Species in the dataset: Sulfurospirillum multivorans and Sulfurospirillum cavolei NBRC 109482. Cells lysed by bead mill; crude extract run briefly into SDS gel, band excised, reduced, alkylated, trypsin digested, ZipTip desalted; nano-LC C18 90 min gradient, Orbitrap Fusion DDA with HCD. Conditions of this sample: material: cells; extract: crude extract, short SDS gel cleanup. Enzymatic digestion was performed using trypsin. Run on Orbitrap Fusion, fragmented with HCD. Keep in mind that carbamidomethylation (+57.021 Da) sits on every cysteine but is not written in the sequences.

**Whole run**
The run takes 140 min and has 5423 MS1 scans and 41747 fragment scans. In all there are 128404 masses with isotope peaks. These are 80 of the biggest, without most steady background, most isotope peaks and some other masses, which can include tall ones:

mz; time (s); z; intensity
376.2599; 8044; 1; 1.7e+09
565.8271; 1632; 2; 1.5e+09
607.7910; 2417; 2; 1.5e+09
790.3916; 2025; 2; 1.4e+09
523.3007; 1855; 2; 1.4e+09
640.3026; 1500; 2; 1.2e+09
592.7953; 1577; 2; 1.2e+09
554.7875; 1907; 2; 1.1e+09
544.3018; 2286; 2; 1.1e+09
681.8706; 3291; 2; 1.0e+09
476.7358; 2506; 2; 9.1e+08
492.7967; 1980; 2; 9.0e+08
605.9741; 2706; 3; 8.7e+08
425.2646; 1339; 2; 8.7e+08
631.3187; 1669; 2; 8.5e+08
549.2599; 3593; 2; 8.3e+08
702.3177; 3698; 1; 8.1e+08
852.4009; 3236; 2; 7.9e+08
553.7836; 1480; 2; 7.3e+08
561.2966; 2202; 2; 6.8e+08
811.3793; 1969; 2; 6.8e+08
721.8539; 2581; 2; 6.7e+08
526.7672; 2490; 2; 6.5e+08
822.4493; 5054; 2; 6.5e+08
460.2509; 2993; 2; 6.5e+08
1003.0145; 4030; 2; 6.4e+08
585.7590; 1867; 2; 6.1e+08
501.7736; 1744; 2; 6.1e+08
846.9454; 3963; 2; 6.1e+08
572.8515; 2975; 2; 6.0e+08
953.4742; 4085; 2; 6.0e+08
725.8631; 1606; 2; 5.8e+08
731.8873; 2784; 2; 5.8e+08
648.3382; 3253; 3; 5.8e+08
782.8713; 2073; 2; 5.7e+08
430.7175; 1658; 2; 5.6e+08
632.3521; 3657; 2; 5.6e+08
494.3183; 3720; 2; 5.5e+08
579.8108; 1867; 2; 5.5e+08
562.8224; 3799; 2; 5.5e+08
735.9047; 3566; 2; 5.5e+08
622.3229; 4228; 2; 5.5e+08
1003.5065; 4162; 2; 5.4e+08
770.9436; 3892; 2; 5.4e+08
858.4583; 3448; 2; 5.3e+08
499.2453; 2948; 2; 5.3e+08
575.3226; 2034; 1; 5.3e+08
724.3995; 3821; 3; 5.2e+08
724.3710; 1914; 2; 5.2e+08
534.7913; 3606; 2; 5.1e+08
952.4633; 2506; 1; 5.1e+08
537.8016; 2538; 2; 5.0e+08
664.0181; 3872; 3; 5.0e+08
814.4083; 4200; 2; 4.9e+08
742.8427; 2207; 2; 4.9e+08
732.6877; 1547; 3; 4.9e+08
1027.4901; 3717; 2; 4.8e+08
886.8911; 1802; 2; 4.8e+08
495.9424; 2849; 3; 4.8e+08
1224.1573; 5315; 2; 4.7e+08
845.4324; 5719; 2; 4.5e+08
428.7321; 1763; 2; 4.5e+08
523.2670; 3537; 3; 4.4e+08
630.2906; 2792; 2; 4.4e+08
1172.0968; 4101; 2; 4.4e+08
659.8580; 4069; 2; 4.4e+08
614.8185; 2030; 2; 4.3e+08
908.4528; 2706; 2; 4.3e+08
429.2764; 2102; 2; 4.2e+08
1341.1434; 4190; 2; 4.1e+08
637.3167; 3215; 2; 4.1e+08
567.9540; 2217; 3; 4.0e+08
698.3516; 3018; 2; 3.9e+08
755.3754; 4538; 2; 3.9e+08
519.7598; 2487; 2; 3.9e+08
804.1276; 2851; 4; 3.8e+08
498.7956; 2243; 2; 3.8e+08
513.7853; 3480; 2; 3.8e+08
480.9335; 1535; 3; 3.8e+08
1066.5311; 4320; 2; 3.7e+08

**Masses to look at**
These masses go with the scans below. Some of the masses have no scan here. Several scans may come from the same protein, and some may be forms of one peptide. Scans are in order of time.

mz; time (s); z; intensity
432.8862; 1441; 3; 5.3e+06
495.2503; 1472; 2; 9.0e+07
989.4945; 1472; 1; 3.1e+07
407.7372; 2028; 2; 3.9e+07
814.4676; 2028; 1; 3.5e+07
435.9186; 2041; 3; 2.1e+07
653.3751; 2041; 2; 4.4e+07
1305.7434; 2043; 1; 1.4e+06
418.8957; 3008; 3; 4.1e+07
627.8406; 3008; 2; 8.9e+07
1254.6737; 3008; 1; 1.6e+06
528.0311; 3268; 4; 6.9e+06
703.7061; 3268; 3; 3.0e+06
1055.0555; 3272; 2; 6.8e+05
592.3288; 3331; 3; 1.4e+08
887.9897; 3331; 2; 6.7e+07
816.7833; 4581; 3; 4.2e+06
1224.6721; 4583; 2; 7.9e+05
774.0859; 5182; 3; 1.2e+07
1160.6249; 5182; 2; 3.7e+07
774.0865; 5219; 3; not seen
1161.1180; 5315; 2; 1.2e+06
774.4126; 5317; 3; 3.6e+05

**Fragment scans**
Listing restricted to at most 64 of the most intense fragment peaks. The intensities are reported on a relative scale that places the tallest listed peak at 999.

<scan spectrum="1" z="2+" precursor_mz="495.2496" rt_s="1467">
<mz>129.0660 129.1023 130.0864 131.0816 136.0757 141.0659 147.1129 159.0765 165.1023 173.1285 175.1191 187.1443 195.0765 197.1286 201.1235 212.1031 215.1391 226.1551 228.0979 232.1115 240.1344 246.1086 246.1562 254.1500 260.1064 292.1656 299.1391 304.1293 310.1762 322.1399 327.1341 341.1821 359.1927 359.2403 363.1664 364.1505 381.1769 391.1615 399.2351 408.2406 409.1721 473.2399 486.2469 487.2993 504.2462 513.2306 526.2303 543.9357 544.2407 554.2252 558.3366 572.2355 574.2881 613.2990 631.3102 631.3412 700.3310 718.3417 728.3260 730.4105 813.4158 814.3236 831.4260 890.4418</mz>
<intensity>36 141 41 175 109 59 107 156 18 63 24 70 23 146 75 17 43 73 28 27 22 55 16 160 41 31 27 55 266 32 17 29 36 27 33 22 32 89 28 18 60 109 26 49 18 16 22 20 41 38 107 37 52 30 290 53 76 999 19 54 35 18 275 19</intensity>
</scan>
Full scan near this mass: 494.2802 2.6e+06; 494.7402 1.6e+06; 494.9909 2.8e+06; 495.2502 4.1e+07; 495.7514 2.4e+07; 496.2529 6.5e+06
Candidate sequences:
  GTISGTYYK	high
Fragment matches: {"y1 +K": 147.1129, "y2 +Y": 310.1762, "y3 +Y": 473.2399, "y4 +T": 574.2881, "y5 +G": 631.3102, "y6 +S": 718.3417, "y7 +I": 831.4260, "b2 +GT": 159.0765, "b4 +IS": 359.1927, "y1-H2O": 129.1023, "y1-NH3": 130.0864, "y2-H2O": 292.1656, "y5-H2O": 613.2990, "y6-H2O": 700.3310, "y7-H2O": 813.4158, "b2-H2O": 141.0659, "b3-H2O": 254.1500, "b4-H2O": 341.1821, "a2": 131.0816, "precursor-H2O(2+)": 486.2469, "int IS-CO": 173.1285, "int TI-CO": 187.1443, "int TI-H2O": 197.1286, "int IS": 201.1235, "int TI": 215.1391, "int SGT-H2O": 228.0979, "int SGT": 246.1086, "int YY-CO": 299.1391, "int GTY-H2O": 304.1293, "int GTY": 322.1399, "int YY": 327.1341, "int SGTY": 409.1721, "immonium Y": 136.0757}

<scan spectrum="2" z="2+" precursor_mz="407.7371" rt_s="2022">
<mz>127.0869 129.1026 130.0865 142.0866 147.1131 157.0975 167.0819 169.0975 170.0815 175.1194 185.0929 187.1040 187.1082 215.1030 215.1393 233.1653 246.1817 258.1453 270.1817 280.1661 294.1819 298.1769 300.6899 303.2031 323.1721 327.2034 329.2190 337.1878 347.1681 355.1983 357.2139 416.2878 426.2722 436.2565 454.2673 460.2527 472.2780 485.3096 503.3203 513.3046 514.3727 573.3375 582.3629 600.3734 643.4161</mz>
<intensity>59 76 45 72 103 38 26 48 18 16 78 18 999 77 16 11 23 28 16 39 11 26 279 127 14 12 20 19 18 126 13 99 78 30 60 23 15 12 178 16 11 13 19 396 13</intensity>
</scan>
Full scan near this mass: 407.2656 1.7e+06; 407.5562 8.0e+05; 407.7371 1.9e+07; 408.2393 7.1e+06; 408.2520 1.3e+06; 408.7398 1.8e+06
Candidate sequences:
  DVPSIGVK	high
Fragment matches: {"y1 +K": 147.1131, "y2 +V": 246.1817, "y3 +G": 303.2031, "y4 +I": 416.2878, "y5 +S": 503.3203, "y6 +P": 600.3734, "y6(2+)": 300.6899, "b2 +DV": 215.1030, "y1-H2O": 129.1026, "y1-NH3": 130.0865, "y5-H2O": 485.3096, "y6-H2O": 582.3629, "a2": 187.1082, "int GV": 157.0975, "int PS-H2O": 167.0819, "int PS": 185.0929, "int SIG": 258.1453, "int IGV": 270.1817, "int PSI-H2O": 280.1661, "int PSI": 298.1769, "int PSIG": 355.1983, "int SIGV": 357.2139, "int PSIGV": 454.2673}

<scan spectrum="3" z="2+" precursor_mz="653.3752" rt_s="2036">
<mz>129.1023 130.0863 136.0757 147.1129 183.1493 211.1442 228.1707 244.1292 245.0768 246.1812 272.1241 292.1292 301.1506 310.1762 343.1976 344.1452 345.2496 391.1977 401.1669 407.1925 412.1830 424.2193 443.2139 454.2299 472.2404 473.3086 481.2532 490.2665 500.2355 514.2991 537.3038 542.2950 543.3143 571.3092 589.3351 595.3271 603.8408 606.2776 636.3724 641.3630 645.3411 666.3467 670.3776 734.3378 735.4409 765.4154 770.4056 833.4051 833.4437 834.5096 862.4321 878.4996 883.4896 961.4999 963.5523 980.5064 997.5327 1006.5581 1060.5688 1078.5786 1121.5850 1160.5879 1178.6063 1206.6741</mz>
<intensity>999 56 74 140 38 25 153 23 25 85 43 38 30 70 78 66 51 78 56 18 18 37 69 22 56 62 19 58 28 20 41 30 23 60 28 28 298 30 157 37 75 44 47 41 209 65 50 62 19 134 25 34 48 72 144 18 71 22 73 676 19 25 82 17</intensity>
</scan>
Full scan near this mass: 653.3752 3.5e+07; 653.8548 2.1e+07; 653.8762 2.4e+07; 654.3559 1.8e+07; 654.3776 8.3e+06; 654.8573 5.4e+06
Candidate sequences:
  VKDEVVYQVVK	high
Fragment matches: {"y1 +K": 147.1129, "y2 +V": 246.1812, "y3 +V": 345.2496, "y4 +Q": 473.3086, "y5 +Y": 636.3724, "y6 +V": 735.4409, "y7 +V": 834.5096, "y8 +E": 963.5523, "y9 +D": 1078.5786, "y10 +K": 1206.6741, "y10(2+)": 603.8408, "b2 +VK": 228.1707, "b3 +D": 343.1976, "b4 +E": 472.2404, "b5 +V": 571.3092, "b6 +V": 670.3776, "b7 +Y": 833.4437, "b8 +Q": 961.4999, "b8(2+)": 481.2532, "b9 +V": 1060.5688, "y1-H2O": 129.1023, "y1-NH3": 130.0863, "y5-NH3(2+)": 310.1762, "y10-NH3(2+)": 595.3271, "b2-NH3": 211.1442, "b4-H2O": 454.2299, "a5": 543.3143, "int KD": 244.1292, "int DE": 245.0768, "int YQ": 292.1292, "int DEV": 344.1452, "int VYQ": 391.1977, "int DEVV": 443.2139, "int VVYQ": 490.2665, "immonium Y": 136.0757}
Another precursor seems to contribute: KGDQIVELNYK/2 at m/z 653.85, with b3 301.1506, y3 424.2193, y4 537.3038, b5 542.2950, b6 641.3630, y5 666.3467, y6 765.4154, b7 770.4056, y7 878.4996, b8 883.4896, b9 997.5327, y8 1006.5581, y9 1121.5850, b10 1160.5879, y10 1178.6063

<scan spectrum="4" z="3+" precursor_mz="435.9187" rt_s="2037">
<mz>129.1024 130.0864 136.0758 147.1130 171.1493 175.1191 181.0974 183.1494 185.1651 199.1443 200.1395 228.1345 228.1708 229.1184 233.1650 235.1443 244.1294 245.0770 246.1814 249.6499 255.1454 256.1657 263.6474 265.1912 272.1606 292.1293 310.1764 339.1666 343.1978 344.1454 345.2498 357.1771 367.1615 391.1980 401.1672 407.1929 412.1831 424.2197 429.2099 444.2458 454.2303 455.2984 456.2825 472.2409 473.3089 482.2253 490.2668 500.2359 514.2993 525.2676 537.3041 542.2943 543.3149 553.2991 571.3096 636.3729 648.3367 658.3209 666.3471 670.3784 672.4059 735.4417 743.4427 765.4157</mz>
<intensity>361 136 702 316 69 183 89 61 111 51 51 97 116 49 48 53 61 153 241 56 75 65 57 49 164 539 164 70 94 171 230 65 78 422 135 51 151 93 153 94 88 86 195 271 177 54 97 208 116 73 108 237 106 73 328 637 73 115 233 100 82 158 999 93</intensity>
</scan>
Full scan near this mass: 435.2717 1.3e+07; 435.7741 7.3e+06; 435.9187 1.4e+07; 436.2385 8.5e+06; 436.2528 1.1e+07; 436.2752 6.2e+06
Same neutral mass as scan 3, at another charge and at about the same time. Recurring here: that scan's b5, b6, y1, y2, y3, y4, y5 and y6.
Candidate sequences:
  VKDEVVYQVVK	high
Fragment matches: {"y1 +K": 147.1130, "y2 +V": 246.1814, "y3 +V": 345.2498, "y4 +Q": 473.3089, "y5 +Y": 636.3729, "y6 +V": 735.4417, "b2 +VK": 228.1708, "b3 +D": 343.1978, "b4 +E": 472.2409, "b5 +V": 571.3096, "b6 +V": 670.3784, "y1-H2O": 129.1024, "y1-NH3": 130.0864, "y4-H2O": 455.2984, "y4-NH3": 456.2825, "y5-NH3(2+)": 310.1764, "b4-H2O": 454.2303, "b5-H2O": 553.2991, "a4": 444.2458, "a5": 543.3149, "int DEV": 344.1454, "int VYQ": 391.1980, "int VVYQ": 490.2668, "immonium Y": 136.0758}

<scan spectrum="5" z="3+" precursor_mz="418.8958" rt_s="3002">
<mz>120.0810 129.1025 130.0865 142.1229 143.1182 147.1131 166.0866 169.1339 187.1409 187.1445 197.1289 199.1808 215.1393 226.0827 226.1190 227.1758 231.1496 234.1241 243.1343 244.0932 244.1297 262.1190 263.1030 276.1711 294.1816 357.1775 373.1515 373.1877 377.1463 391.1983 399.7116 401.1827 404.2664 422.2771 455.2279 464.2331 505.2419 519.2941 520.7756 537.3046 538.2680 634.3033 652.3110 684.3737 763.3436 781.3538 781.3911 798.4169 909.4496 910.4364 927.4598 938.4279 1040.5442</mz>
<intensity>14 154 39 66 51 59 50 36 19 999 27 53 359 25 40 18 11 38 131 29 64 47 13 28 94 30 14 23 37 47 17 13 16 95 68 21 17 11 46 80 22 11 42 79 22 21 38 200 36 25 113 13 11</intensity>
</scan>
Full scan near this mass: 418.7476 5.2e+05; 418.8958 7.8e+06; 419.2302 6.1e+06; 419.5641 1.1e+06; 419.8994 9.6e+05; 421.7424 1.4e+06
Candidate sequences:
  TILENFDKFK	high
Fragment matches: {"y1 +K": 147.1131, "y2 +F": 294.1816, "y3 +K": 422.2771, "y4 +D": 537.3046, "y5 +F": 684.3737, "y6 +N": 798.4169, "y6(2+)": 399.7116, "y7 +E": 927.4598, "y7(2+)": 464.2331, "y8 +L": 1040.5442, "y8(2+)": 520.7756, "b2 +TI": 215.1393, "y1-H2O": 129.1025, "y1-NH3": 130.0865, "y2-H2O": 276.1711, "y3-H2O": 404.2664, "y4-H2O": 519.2941, "y6-NH3": 781.3911, "y6-NH3(2+)": 391.1983, "y7-H2O": 909.4496, "y7-NH3": 910.4364, "y7-H2O(2+)": 455.2279, "b2-H2O": 197.1289, "a2": 187.1445, "int IL-CO": 199.1808, "int EN-H2O": 226.0827, "int IL": 227.1758, "int NF-CO": 234.1241, "int LE": 243.1343, "int EN": 244.0932, "int DK": 244.1297, "int NF": 262.1190, "int FD": 263.1030, "int LEN": 357.1775, "int NFD": 377.1463, "int NFDK": 505.2419, "int FDKF": 538.2680, "immonium F": 120.0810}

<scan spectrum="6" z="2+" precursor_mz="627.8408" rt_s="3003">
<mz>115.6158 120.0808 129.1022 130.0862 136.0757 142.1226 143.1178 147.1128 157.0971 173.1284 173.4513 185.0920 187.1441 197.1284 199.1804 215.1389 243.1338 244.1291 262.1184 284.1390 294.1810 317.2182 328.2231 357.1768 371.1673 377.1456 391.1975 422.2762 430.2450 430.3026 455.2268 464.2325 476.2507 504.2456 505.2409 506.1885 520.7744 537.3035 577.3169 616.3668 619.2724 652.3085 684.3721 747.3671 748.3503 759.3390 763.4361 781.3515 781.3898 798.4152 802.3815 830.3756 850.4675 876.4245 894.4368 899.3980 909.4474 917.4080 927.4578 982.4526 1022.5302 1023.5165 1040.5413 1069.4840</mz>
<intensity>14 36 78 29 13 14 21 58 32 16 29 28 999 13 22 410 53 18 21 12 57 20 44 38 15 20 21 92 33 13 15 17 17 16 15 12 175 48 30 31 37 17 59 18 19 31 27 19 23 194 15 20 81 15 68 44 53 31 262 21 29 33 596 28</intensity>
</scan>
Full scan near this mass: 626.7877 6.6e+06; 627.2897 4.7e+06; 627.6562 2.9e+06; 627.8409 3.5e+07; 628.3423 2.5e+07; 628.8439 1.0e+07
Same neutral mass as scan 5, at another charge and at about the same time. The peaks in common include scan 5's y3, y4, y5, y6, y7, y7(2+), y8 and y8(2+).
Candidate sequences:
  TILENFDKFK	high
Fragment matches: {"y1 +K": 147.1128, "y2 +F": 294.1810, "y3 +K": 422.2762, "y4 +D": 537.3035, "y5 +F": 684.3721, "y6 +N": 798.4152, "y7 +E": 927.4578, "y7(2+)": 464.2325, "y8 +L": 1040.5413, "y8(2+)": 520.7744, "y9(2+) +I": 577.3169, "b2 +TI": 215.1389, "b3 +L": 328.2231, "y1-H2O": 129.1022, "y1-NH3": 130.0862, "y6-NH3": 781.3898, "y6-NH3(2+)": 391.1975, "y7-H2O": 909.4474, "y7-H2O(2+)": 455.2268, "y8-H2O": 1022.5302, "y8-NH3": 1023.5165, "b2-H2O": 197.1284, "a2": 187.1441, "int LE": 243.1338, "int DK": 244.1291, "int NF": 262.1184, "int LEN": 357.1768, "int NFD": 377.1456, "int LENF": 504.2456, "int NFDK": 505.2409, "int ENFD": 506.1885, "immonium F": 120.0808}
Another precursor seems to contribute: NRGEASSGASISFGEIGLK/3 at m/z 627.32, with y3 317.2182, y4 430.3026, y6 616.3668, b8 759.3390, y7 763.4361, b9 830.3756, y8 850.4675, b10 917.4080

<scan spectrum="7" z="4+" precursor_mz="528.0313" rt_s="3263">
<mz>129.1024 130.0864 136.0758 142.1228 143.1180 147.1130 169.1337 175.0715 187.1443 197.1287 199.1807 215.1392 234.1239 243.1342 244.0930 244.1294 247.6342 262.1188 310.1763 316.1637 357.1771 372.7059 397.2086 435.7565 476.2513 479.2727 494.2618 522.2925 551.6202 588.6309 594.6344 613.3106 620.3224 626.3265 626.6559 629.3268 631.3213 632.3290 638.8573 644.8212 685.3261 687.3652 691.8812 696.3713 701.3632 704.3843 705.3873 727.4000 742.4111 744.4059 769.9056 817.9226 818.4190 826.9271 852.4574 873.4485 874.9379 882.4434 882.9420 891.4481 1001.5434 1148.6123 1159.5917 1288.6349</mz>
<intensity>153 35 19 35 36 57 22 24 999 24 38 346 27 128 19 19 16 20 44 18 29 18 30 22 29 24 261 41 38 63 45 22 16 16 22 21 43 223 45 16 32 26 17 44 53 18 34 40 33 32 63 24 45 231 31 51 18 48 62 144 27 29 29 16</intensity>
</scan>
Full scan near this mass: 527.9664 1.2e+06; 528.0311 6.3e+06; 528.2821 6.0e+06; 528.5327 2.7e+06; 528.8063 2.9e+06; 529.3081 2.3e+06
Compared with scan 6, the neutral mass is about 854.43 Da heavier. The peaks in common include scan 6's b2 and y1. Moved by the same mass, divided by the ion's charge: scan 6's y2 to 1148.6123 (y9 here), y7(2+) to 891.4481 (y14(2+) here).
Candidate sequences:
  TILENFDKFKELHPSYK	high
Fragment matches: {"y1 +K": 147.1130, "y2 +Y": 310.1763, "y3 +S": 397.2086, "y4 +P": 494.2618, "y4(2+)": 247.6342, "y5 +H": 631.3213, "y5(2+)": 316.1637, "y6 +L": 744.4059, "y6(2+)": 372.7059, "y7 +E": 873.4485, "y8 +K": 1001.5434, "y9 +F": 1148.6123, "y10(2+) +K": 638.8573, "y11(2+) +D": 696.3713, "y12(2+) +F": 769.9056, "y13(2+) +N": 826.9271, "y13(3+)": 551.6202, "y14(2+) +E": 891.4481, "y14(3+)": 594.6344, "y15(3+) +L": 632.3290, "b2 +TI": 215.1392, "y1-H2O": 129.1024, "y1-NH3": 130.0864, "y4-H2O": 476.2513, "y5-H2O": 613.3106, "y11-H2O(2+)": 687.3652, "y13-H2O(2+)": 817.9226, "y13-NH3(2+)": 818.4190, "y14-H2O(2+)": 882.4434, "y14-NH3(2+)": 882.9420, "b2-H2O": 197.1287, "a2": 187.1443, "int NF-CO": 234.1239, "int LE": 243.1342, "int EN": 244.0930, "int DK": 244.1294, "int NF": 262.1188, "int LEN": 357.1771, "immonium Y": 136.0758}

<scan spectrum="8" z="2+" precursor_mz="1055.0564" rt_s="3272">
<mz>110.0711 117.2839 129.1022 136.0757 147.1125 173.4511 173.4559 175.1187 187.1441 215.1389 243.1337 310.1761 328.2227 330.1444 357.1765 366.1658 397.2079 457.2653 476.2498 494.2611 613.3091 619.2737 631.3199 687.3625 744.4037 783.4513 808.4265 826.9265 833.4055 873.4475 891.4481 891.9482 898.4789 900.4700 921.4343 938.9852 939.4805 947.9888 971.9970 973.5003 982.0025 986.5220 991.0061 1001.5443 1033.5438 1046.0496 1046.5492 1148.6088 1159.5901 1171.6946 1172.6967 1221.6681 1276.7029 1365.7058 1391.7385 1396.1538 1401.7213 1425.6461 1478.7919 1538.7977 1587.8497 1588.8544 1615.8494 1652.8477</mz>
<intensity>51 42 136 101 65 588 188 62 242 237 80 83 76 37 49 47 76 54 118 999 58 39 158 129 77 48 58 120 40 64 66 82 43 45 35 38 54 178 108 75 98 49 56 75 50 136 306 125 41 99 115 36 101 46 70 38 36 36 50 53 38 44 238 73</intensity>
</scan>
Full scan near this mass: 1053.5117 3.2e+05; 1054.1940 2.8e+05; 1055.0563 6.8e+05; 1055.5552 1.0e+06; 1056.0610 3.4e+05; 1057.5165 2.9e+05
Same neutral mass as scan 7, at another charge and at about the same time. Shared peaks include that scan's y4, y5, y6, y7, y8, y9, y13(2+) and y14(2+).
Candidate sequences:
  TILENFDKFKELHPSYK	high
Fragment matches: {"y1 +K": 147.1125, "y2 +Y": 310.1761, "y3 +S": 397.2079, "y4 +P": 494.2611, "y5 +H": 631.3199, "y6 +L": 744.4037, "y7 +E": 873.4475, "y8 +K": 1001.5443, "y9 +F": 1148.6088, "y10 +K": 1276.7029, "y11 +D": 1391.7385, "y12 +F": 1538.7977, "y13 +N": 1652.8477, "y13(2+)": 826.9265, "y14(2+) +E": 891.4481, "y15(2+) +L": 947.9888, "b2 +TI": 215.1389, "b3 +L": 328.2227, "b4 +E": 457.2653, "b7 +NFD": 833.4055, "b11": 1365.7058, "b12 +L": 1478.7919, "b13 +H": 1615.8494, "b13(2+)": 808.4265, "b15(2+) +PS": 900.4700, "b16(2+) +Y": 982.0025, "y1-H2O": 129.1022, "y4-H2O": 476.2498, "y5-H2O": 613.3091, "y11-H2O(2+)": 687.3625, "y15-H2O(2+)": 938.9852, "y15-NH3(2+)": 939.4805, "b15-NH3(2+)": 891.9482, "a2": 187.1441, "a13": 1587.8497, "precursor-H2O(2+)": 1046.0496, "precursor-NH3(2+)": 1046.5492, "int LE": 243.1337, "int LEN": 357.1765, "immonium H": 110.0711, "immonium Y": 136.0757, "a13+i": 1588.8544}

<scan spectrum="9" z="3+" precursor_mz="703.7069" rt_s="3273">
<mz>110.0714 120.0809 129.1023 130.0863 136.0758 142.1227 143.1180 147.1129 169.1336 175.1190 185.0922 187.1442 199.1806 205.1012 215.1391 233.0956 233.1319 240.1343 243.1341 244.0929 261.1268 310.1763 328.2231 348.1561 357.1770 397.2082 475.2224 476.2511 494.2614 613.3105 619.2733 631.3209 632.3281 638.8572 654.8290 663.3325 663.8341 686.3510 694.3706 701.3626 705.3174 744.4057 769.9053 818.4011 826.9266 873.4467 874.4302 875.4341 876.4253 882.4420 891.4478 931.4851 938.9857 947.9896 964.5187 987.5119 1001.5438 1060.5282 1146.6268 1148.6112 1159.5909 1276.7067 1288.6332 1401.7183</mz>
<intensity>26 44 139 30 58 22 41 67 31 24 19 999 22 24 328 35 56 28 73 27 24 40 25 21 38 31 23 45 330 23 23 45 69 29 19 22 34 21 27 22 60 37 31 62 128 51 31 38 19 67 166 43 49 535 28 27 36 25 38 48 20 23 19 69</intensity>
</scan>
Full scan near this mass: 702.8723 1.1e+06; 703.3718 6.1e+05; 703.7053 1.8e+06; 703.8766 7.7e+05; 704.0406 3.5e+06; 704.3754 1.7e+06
Same neutral mass as scan 8, in a different charge state and at about the same time. Recurring here: scan 8's y6, y7, y8, y9, y10, y13(2+), y14(2+) and y15(2+).
Candidate sequences:
  TILENFDKFKELHPSYK	high
Fragment matches: {"y1 +K": 147.1129, "y2 +Y": 310.1763, "y3 +S": 397.2082, "y4 +P": 494.2614, "y5 +H": 631.3209, "y6 +L": 744.4057, "y7 +E": 873.4467, "y8 +K": 1001.5438, "y9 +F": 1148.6112, "y10 +K": 1276.7067, "y10(2+)": 638.8572, "y12(2+) +FD": 769.9053, "y13(2+) +N": 826.9266, "y14(2+) +E": 891.4478, "y15(2+) +L": 947.9896, "y15(3+)": 632.3281, "b2 +TI": 215.1391, "b3 +L": 328.2231, "y1-H2O": 129.1023, "y1-NH3": 130.0863, "y4-H2O": 476.2511, "y5-H2O": 613.3105, "y14-H2O(2+)": 882.4420, "y15-H2O(2+)": 938.9857, "a2": 187.1442, "int PS": 185.0922, "int LE": 243.1341, "int EN": 244.0929, "int PSY": 348.1561, "int LEN": 357.1770, "immonium H": 110.0714, "immonium F": 120.0809, "immonium Y": 136.0758}

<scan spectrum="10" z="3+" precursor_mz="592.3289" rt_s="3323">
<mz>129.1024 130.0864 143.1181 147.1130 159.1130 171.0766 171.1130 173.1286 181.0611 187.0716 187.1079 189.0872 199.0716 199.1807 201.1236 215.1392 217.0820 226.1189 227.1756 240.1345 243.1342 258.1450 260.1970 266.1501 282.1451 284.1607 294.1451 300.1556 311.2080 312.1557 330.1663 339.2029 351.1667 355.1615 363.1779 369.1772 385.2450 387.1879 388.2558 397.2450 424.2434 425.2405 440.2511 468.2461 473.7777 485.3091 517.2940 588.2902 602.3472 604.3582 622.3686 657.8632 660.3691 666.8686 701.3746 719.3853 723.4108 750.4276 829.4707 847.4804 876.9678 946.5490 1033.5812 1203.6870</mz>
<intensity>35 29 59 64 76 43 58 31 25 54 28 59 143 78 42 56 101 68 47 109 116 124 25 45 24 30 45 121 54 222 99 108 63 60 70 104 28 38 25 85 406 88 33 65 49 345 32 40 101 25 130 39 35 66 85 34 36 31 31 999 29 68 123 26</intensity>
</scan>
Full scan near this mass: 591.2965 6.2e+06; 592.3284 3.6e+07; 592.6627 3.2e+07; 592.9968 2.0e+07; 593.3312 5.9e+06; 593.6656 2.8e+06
Candidate sequences:
  ESLLEGLSVPQHPGAIK	high
Fragment matches: {"y1 +K": 147.1130, "y2 +I": 260.1970, "y4 +GA": 388.2558, "y5 +P": 485.3091, "y6 +H": 622.3686, "y7 +Q": 750.4276, "y8 +P": 847.4804, "y8(2+)": 424.2434, "y9 +V": 946.5490, "y9(2+)": 473.7777, "y10 +S": 1033.5812, "y10(2+)": 517.2940, "y12 +GL": 1203.6870, "y12(2+)": 602.3472, "y13(2+) +E": 666.8686, "y14(2+) +L": 723.4108, "b2 +ES": 217.0820, "b3 +L": 330.1663, "y1-H2O": 129.1024, "y1-NH3": 130.0864, "y13-H2O(2+)": 657.8632, "b2-H2O": 199.0716, "b3-H2O": 312.1557, "b4-H2O": 425.2405, "a2": 189.0872, "int GL-CO": 143.1181, "int SV-CO": 159.1130, "int GL": 171.1130, "int SL-CO": 173.1286, "int EG": 187.0716, "int SV": 187.1079, "int LL-CO": 199.1807, "int SL": 201.1236, "int LE-CO": 215.1392, "int PQ": 226.1189, "int LL": 227.1756, "int GLS-H2O": 240.1345, "int LE": 243.1342, "int GLS": 258.1450, "int SVP-H2O": 266.1501, "int LEG-H2O": 282.1451, "int SVP": 284.1607, "int LEG": 300.1556, "int PGAI": 339.2029, "int PQH": 363.1779, "int EGLS": 387.1879, "int LSVP": 397.2450, "int PQHPGA": 588.2902}

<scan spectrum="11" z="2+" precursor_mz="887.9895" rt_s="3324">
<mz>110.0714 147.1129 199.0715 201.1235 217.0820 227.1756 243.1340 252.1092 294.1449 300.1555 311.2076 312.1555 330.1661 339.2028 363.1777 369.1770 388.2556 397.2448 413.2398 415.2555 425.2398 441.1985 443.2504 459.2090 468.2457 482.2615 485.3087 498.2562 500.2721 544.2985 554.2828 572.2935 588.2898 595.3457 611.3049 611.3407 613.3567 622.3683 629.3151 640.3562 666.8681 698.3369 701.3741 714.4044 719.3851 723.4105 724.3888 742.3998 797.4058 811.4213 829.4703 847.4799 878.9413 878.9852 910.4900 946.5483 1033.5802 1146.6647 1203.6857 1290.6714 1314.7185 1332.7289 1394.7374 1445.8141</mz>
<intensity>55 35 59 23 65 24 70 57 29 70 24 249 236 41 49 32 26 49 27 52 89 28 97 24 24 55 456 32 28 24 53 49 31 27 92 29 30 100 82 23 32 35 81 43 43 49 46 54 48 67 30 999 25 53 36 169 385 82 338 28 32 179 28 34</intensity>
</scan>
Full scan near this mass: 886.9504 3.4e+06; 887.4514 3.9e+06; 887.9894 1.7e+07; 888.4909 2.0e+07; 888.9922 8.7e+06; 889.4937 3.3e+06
The same neutral mass as scan 10, in a different charge state and at about the same time. The peaks in common include scan 10's y5, y6, y8, y9, y10, y12, y13(2+) and y14(2+).
Candidate sequences:
  ESLLEGLSVPQHPGAIK	high
Fragment matches: {"y1 +K": 147.1129, "y4 +GAI": 388.2556, "y5 +P": 485.3087, "y6 +H": 622.3683, "y8 +PQ": 847.4799, "y9 +V": 946.5483, "y10 +S": 1033.5802, "y11 +L": 1146.6647, "y12 +G": 1203.6857, "y13 +E": 1332.7289, "y13(2+)": 666.8681, "y14 +L": 1445.8141, "y14(2+)": 723.4105, "b2 +ES": 217.0820, "b3 +L": 330.1661, "b4 +L": 443.2504, "b5 +E": 572.2935, "b6 +G": 629.3151, "b7 +L": 742.3998, "b12": 1290.6714, "y13-H2O": 1314.7185, "y14-H2O(2+)": 714.4044, "b2-H2O": 199.0715, "b3-H2O": 312.1555, "b4-H2O": 425.2398, "b5-H2O": 554.2828, "b6-H2O": 611.3049, "b7-H2O": 724.3888, "b8-H2O": 811.4213, "b9-H2O": 910.4900, "a4": 415.2555, "a5": 544.2985, "precursor-H2O(2+)": 878.9852, "int SL": 201.1235, "int LL": 227.1756, "int LE": 243.1340, "int LEG": 300.1555, "int PGAI": 339.2028, "int PQH": 363.1777, "int LSVP": 397.2448, "int LLEG": 413.2398, "int PQHPGA": 588.2898, "immonium H": 110.0714}

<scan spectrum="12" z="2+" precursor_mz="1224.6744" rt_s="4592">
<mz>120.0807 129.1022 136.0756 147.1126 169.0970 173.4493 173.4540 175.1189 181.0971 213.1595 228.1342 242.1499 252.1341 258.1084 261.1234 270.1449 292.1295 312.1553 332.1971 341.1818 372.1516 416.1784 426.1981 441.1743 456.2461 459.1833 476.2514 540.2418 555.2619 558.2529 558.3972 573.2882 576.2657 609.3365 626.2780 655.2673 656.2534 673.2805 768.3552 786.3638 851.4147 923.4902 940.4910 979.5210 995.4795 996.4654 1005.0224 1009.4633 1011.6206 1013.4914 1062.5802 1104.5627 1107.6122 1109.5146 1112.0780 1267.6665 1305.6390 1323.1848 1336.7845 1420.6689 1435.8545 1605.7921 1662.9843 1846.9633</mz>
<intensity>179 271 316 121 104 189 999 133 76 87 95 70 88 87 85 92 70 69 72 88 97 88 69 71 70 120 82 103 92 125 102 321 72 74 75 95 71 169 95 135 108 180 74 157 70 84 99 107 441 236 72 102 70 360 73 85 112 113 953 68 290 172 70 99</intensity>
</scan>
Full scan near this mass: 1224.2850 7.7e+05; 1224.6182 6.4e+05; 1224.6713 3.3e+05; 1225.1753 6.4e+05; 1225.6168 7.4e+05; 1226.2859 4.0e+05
Candidate sequences:
  DAANSVDINIVPIDGPAIDALVKK	fairly high
Fragment matches: {"y1 +K": 147.1126, "y5": 558.3972, "y10": 1011.6206, "y13 +PID": 1336.7845, "y14 +V": 1435.8545, "y16 +NI": 1662.9843, "b3 +DAA": 258.1084, "b4 +N": 372.1516, "b5 +S": 459.1833, "b6 +V": 558.2529, "b7 +D": 673.2805, "b8 +I": 786.3638, "b10 +NI": 1013.4914, "y1-H2O": 129.1022, "b5-H2O": 441.1743, "b6-H2O": 540.2418, "b7-H2O": 655.2673, "b7-NH3": 656.2534, "b8-H2O": 768.3552, "b10-H2O": 995.4795, "b10-NH3": 996.4654, "int NSVD": 416.1784, "int DINI": 456.2461}

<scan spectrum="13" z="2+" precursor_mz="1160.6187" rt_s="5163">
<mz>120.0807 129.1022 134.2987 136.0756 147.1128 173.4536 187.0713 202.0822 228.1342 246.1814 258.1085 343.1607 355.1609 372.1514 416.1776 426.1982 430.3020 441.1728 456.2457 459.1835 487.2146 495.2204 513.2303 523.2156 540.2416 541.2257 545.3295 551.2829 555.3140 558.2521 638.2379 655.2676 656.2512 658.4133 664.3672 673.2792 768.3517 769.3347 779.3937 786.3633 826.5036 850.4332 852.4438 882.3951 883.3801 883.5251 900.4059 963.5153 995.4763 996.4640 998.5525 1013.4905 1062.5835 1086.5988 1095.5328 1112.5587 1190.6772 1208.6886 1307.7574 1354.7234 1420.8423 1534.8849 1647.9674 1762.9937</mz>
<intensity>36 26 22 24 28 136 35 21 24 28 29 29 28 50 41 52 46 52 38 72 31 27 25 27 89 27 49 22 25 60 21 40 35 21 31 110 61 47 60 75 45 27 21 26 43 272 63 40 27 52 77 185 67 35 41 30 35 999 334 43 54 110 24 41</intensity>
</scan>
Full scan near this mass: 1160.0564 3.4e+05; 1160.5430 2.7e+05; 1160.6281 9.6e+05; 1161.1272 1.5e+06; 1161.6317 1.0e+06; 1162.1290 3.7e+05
Against scan 12, the neutral mass is about 128.11 Da lighter. Shared peaks include scan 12's b3, b4, b5, b6, b7, b8, b10 and y1. Moved by the same mass: that scan's y10 to 883.5251 (y9 here), y13 to 1208.6886 (y12 here), y14 to 1307.7574 (y13 here), y16 to 1534.8849 (y15 here).
Candidate sequences:
  DAANSVDINIVPIDGPAIDALVK	fairly high
Fragment matches: {"y1 +K": 147.1128, "y2 +V": 246.1814, "y4 +AL": 430.3020, "y5 +D": 545.3295, "y6 +I": 658.4133, "y8 +PA": 826.5036, "y9 +G": 883.5251, "y10 +D": 998.5525, "y12 +PI": 1208.6886, "y13 +V": 1307.7574, "y14 +I": 1420.8423, "y15 +N": 1534.8849, "y16 +I": 1647.9674, "y17 +D": 1762.9937, "b2 +DA": 187.0713, "b3 +A": 258.1085, "b4 +N": 372.1514, "b5 +S": 459.1835, "b6 +V": 558.2521, "b7 +D": 673.2792, "b8 +I": 786.3633, "b9 +N": 900.4059, "b10 +I": 1013.4905, "b11 +V": 1112.5587, "y1-H2O": 129.1022, "y12-H2O": 1190.6772, "b5-H2O": 441.1728, "b6-H2O": 540.2416, "b6-NH3": 541.2257, "b7-H2O": 655.2676, "b7-NH3": 656.2512, "b8-H2O": 768.3517, "b8-NH3": 769.3347, "b9-H2O": 882.3951, "b9-NH3": 883.3801, "b10-H2O": 995.4763, "b10-NH3": 996.4640, "b11-NH3": 1095.5328, "int NS": 202.0822, "int IN": 228.1342, "int DIN": 343.1607, "int NSVD": 416.1776, "int DINI": 456.2457, "int PIDGPA": 551.2829}

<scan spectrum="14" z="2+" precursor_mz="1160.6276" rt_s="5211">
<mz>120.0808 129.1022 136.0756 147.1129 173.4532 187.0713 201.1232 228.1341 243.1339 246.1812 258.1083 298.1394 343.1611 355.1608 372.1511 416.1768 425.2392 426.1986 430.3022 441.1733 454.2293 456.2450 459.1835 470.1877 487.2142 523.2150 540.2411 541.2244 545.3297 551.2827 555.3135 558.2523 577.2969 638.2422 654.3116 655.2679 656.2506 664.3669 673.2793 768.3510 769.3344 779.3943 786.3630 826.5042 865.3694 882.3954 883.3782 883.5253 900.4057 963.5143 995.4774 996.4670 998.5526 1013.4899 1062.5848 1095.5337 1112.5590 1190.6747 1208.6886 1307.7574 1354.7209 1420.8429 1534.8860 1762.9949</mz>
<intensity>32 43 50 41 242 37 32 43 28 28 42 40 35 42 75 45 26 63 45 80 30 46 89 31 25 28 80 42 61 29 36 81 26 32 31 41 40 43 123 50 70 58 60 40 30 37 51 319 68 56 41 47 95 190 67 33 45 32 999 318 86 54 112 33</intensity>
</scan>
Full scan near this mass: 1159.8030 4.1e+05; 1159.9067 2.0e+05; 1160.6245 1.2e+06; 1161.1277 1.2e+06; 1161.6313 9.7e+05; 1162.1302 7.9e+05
The same precursor as scan 13. Shared peaks include scan 13's y8, y9, y10, y12, y13, y14, y15 and y17.
Candidate sequences:
  DAANSVDINIVPIDGPAIDALVK	high
Fragment matches: {"y1 +K": 147.1129, "y2 +V": 246.1812, "y4 +AL": 430.3022, "y5 +D": 545.3297, "y8 +PAI": 826.5042, "y9 +G": 883.5253, "y10 +D": 998.5526, "y12 +PI": 1208.6886, "y13 +V": 1307.7574, "y14 +I": 1420.8429, "y15 +N": 1534.8860, "y17 +DI": 1762.9949, "b2 +DA": 187.0713, "b3 +A": 258.1083, "b4 +N": 372.1511, "b5 +S": 459.1835, "b6 +V": 558.2523, "b7 +D": 673.2793, "b8 +I": 786.3630, "b9 +N": 900.4057, "b10 +I": 1013.4899, "b11 +V": 1112.5590, "y1-H2O": 129.1022, "y12-H2O": 1190.6747, "b5-H2O": 441.1733, "b6-H2O": 540.2411, "b6-NH3": 541.2244, "b7-H2O": 655.2679, "b7-NH3": 656.2506, "b8-H2O": 768.3510, "b8-NH3": 769.3344, "b9-H2O": 882.3954, "b9-NH3": 883.3782, "b10-H2O": 995.4774, "b10-NH3": 996.4670, "b11-NH3": 1095.5337, "int IN": 228.1341, "int DIN": 343.1611, "int NSVD": 416.1768, "int VPID": 425.2392, "int DINI": 456.2450, "int PIDGPA": 551.2827}

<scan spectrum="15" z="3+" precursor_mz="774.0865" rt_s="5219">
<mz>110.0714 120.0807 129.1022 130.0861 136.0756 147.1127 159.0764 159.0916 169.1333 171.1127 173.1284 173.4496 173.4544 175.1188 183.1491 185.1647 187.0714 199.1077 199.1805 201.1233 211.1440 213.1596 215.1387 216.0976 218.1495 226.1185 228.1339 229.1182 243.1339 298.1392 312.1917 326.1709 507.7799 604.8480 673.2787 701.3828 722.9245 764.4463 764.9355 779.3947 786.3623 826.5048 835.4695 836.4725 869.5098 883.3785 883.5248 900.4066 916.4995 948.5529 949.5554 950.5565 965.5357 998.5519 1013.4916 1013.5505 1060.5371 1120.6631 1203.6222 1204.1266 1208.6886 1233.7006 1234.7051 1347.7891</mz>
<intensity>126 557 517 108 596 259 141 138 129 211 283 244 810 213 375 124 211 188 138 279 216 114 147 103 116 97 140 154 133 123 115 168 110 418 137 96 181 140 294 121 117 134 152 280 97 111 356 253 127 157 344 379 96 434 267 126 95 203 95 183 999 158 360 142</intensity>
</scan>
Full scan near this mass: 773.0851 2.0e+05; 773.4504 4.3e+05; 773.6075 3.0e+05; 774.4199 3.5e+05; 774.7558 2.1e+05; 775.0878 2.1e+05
The same neutral mass as scan 14, at another charge and at about the same time. The peaks in common include scan 14's b8, b9, b10, y1, y8, y9, y10 and y12.
Candidate sequences:
  DAANSVDINIVPIDGPAIDALVK	fairly high
Fragment matches: {"y1 +K": 147.1127, "y8": 826.5048, "y9 +G": 883.5248, "y10 +D": 998.5519, "y12 +PI": 1208.6886, "y12(2+)": 604.8480, "b2 +DA": 187.0714, "b7": 673.2787, "b8 +I": 786.3623, "b9 +N": 900.4066, "b10 +I": 1013.4916, "y1-H2O": 129.1022, "y1-NH3": 130.0861, "b9-NH3": 883.3785, "a2": 159.0764, "int GPA": 226.1185, "int PID": 326.1709}

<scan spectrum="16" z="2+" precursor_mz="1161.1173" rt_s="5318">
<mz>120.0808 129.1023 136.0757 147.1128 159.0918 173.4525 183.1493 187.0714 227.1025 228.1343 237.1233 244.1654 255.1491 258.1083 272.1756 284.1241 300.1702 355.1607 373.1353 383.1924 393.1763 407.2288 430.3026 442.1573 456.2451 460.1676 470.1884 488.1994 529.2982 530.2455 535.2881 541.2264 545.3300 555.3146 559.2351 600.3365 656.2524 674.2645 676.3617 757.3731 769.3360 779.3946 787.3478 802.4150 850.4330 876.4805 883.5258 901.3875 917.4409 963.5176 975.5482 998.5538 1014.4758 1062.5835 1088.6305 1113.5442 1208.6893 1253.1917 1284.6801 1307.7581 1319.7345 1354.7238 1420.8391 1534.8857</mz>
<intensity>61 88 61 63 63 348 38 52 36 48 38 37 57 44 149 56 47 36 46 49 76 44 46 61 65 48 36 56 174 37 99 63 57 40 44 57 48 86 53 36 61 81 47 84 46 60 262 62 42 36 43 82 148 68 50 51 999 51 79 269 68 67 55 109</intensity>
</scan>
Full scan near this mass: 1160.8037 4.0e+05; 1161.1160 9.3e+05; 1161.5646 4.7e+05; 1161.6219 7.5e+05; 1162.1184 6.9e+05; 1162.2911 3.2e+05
Relative to scan 14, the neutral mass is about 0.98 Da heavier. Recurring here: scan 14's y4, y5, y9, y10, y12, y13, y14 and y15. Shifted by that mass: that scan's b4 to 373.1353, b5 to 460.1676, b6 to 559.2351, b7 to 674.2645, b8 to 787.3478.
Candidate sequences:
  DAAN[Deamidated]SVDINIVPIDGPAIDALVK	high
Fragment matches: {"y1 +K": 147.1128, "y4 +ALV": 430.3026, "y5 +D": 545.3300, "y9": 883.5258, "y10 +D": 998.5538, "y12 +PI": 1208.6893, "y13 +V": 1307.7581, "y14 +I": 1420.8391, "y15 +N": 1534.8857, "b2 +DA": 187.0714, "b3 +A": 258.1083, "b4 +N[Deamidated]": 373.1353, "b5 +S": 460.1676, "b6 +V": 559.2351, "b7 +D": 674.2645, "b8 +I": 787.3478, "b9 +N": 901.3875, "b10 +I": 1014.4758, "b11 +V": 1113.5442, "y1-H2O": 129.1023, "b5-H2O": 442.1573, "b6-H2O": 541.2264, "b7-H2O": 656.2524, "b8-H2O": 769.3360, "int IN": 228.1343, "int PIDG": 383.1924, "int DINI": 456.2451}

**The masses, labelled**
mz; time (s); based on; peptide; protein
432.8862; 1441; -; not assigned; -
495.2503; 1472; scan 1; GTISGTYYK; TRAP transporter solute receptor, TAXI family (A0AA86DX76)
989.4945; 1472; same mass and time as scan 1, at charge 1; GTISGTYYK; TRAP transporter solute receptor, TAXI family (A0AA86DX76)
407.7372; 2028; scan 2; DVPSIGVK; TRAP transporter solute receptor, TAXI family (A0AA86DX76)
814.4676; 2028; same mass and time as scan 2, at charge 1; DVPSIGVK; TRAP transporter solute receptor, TAXI family (A0AA86DX76)
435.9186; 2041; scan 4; VKDEVVYQVVK; TRAP transporter solute receptor, TAXI family (A0AA86DX76)
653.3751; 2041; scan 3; VKDEVVYQVVK; TRAP transporter solute receptor, TAXI family (A0AA86DX76)
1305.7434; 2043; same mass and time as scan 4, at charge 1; VKDEVVYQVVK; TRAP transporter solute receptor, TAXI family (A0AA86DX76)
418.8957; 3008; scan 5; TILENFDKFK; TRAP transporter solute receptor, TAXI family (A0AA86DX76)
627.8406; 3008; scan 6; TILENFDKFK; TRAP transporter solute receptor, TAXI family (A0AA86DX76)
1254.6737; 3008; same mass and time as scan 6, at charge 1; TILENFDKFK; TRAP transporter solute receptor, TAXI family (A0AA86DX76)
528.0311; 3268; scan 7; TILENFDKFKELHPSYK; TRAP transporter solute receptor, TAXI family (A0AA86DX76)
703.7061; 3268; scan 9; TILENFDKFKELHPSYK; TRAP transporter solute receptor, TAXI family (A0AA86DX76)
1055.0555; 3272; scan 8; TILENFDKFKELHPSYK; TRAP transporter solute receptor, TAXI family (A0AA86DX76)
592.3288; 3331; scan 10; ESLLEGLSVPQHPGAIK; TRAP transporter solute receptor, TAXI family (A0AA86DX76)
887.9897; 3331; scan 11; ESLLEGLSVPQHPGAIK; TRAP transporter solute receptor, TAXI family (A0AA86DX76)
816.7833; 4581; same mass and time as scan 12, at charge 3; DAANSVDINIVPIDGPAIDALVKK; TRAP transporter solute receptor, TAXI family (A0AA86DX76)
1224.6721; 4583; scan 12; DAANSVDINIVPIDGPAIDALVKK; TRAP transporter solute receptor, TAXI family (A0AA86DX76)
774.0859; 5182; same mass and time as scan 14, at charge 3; DAANSVDINIVPIDGPAIDALVK; TRAP transporter solute receptor, TAXI family (A0AA86DX76)
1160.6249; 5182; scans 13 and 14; DAANSVDINIVPIDGPAIDALVK; TRAP transporter solute receptor, TAXI family (A0AA86DX76)
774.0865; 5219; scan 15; DAANSVDINIVPIDGPAIDALVK; TRAP transporter solute receptor, TAXI family (A0AA86DX76)
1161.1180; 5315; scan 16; DAAN[Deamidated]SVDINIVPIDGPAIDALVK; TRAP transporter solute receptor, TAXI family (A0AA86DX76)
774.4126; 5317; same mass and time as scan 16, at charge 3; DAAN[Deamidated]SVDINIVPIDGPAIDALVK; TRAP transporter solute receptor, TAXI family (A0AA86DX76)

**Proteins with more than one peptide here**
- Scans 1, 2, 3, 4, 5, 6, 7, 8, 9, 10, 11, 12, 13, 14, 15 and 16: 8 peptides of TRAP transporter solute receptor, TAXI family (SMUL_0406, A0AA86DX76). These scans cover residues 201-224, 231-239, 244-251, 260-287 and 292-308 of its 317 residues.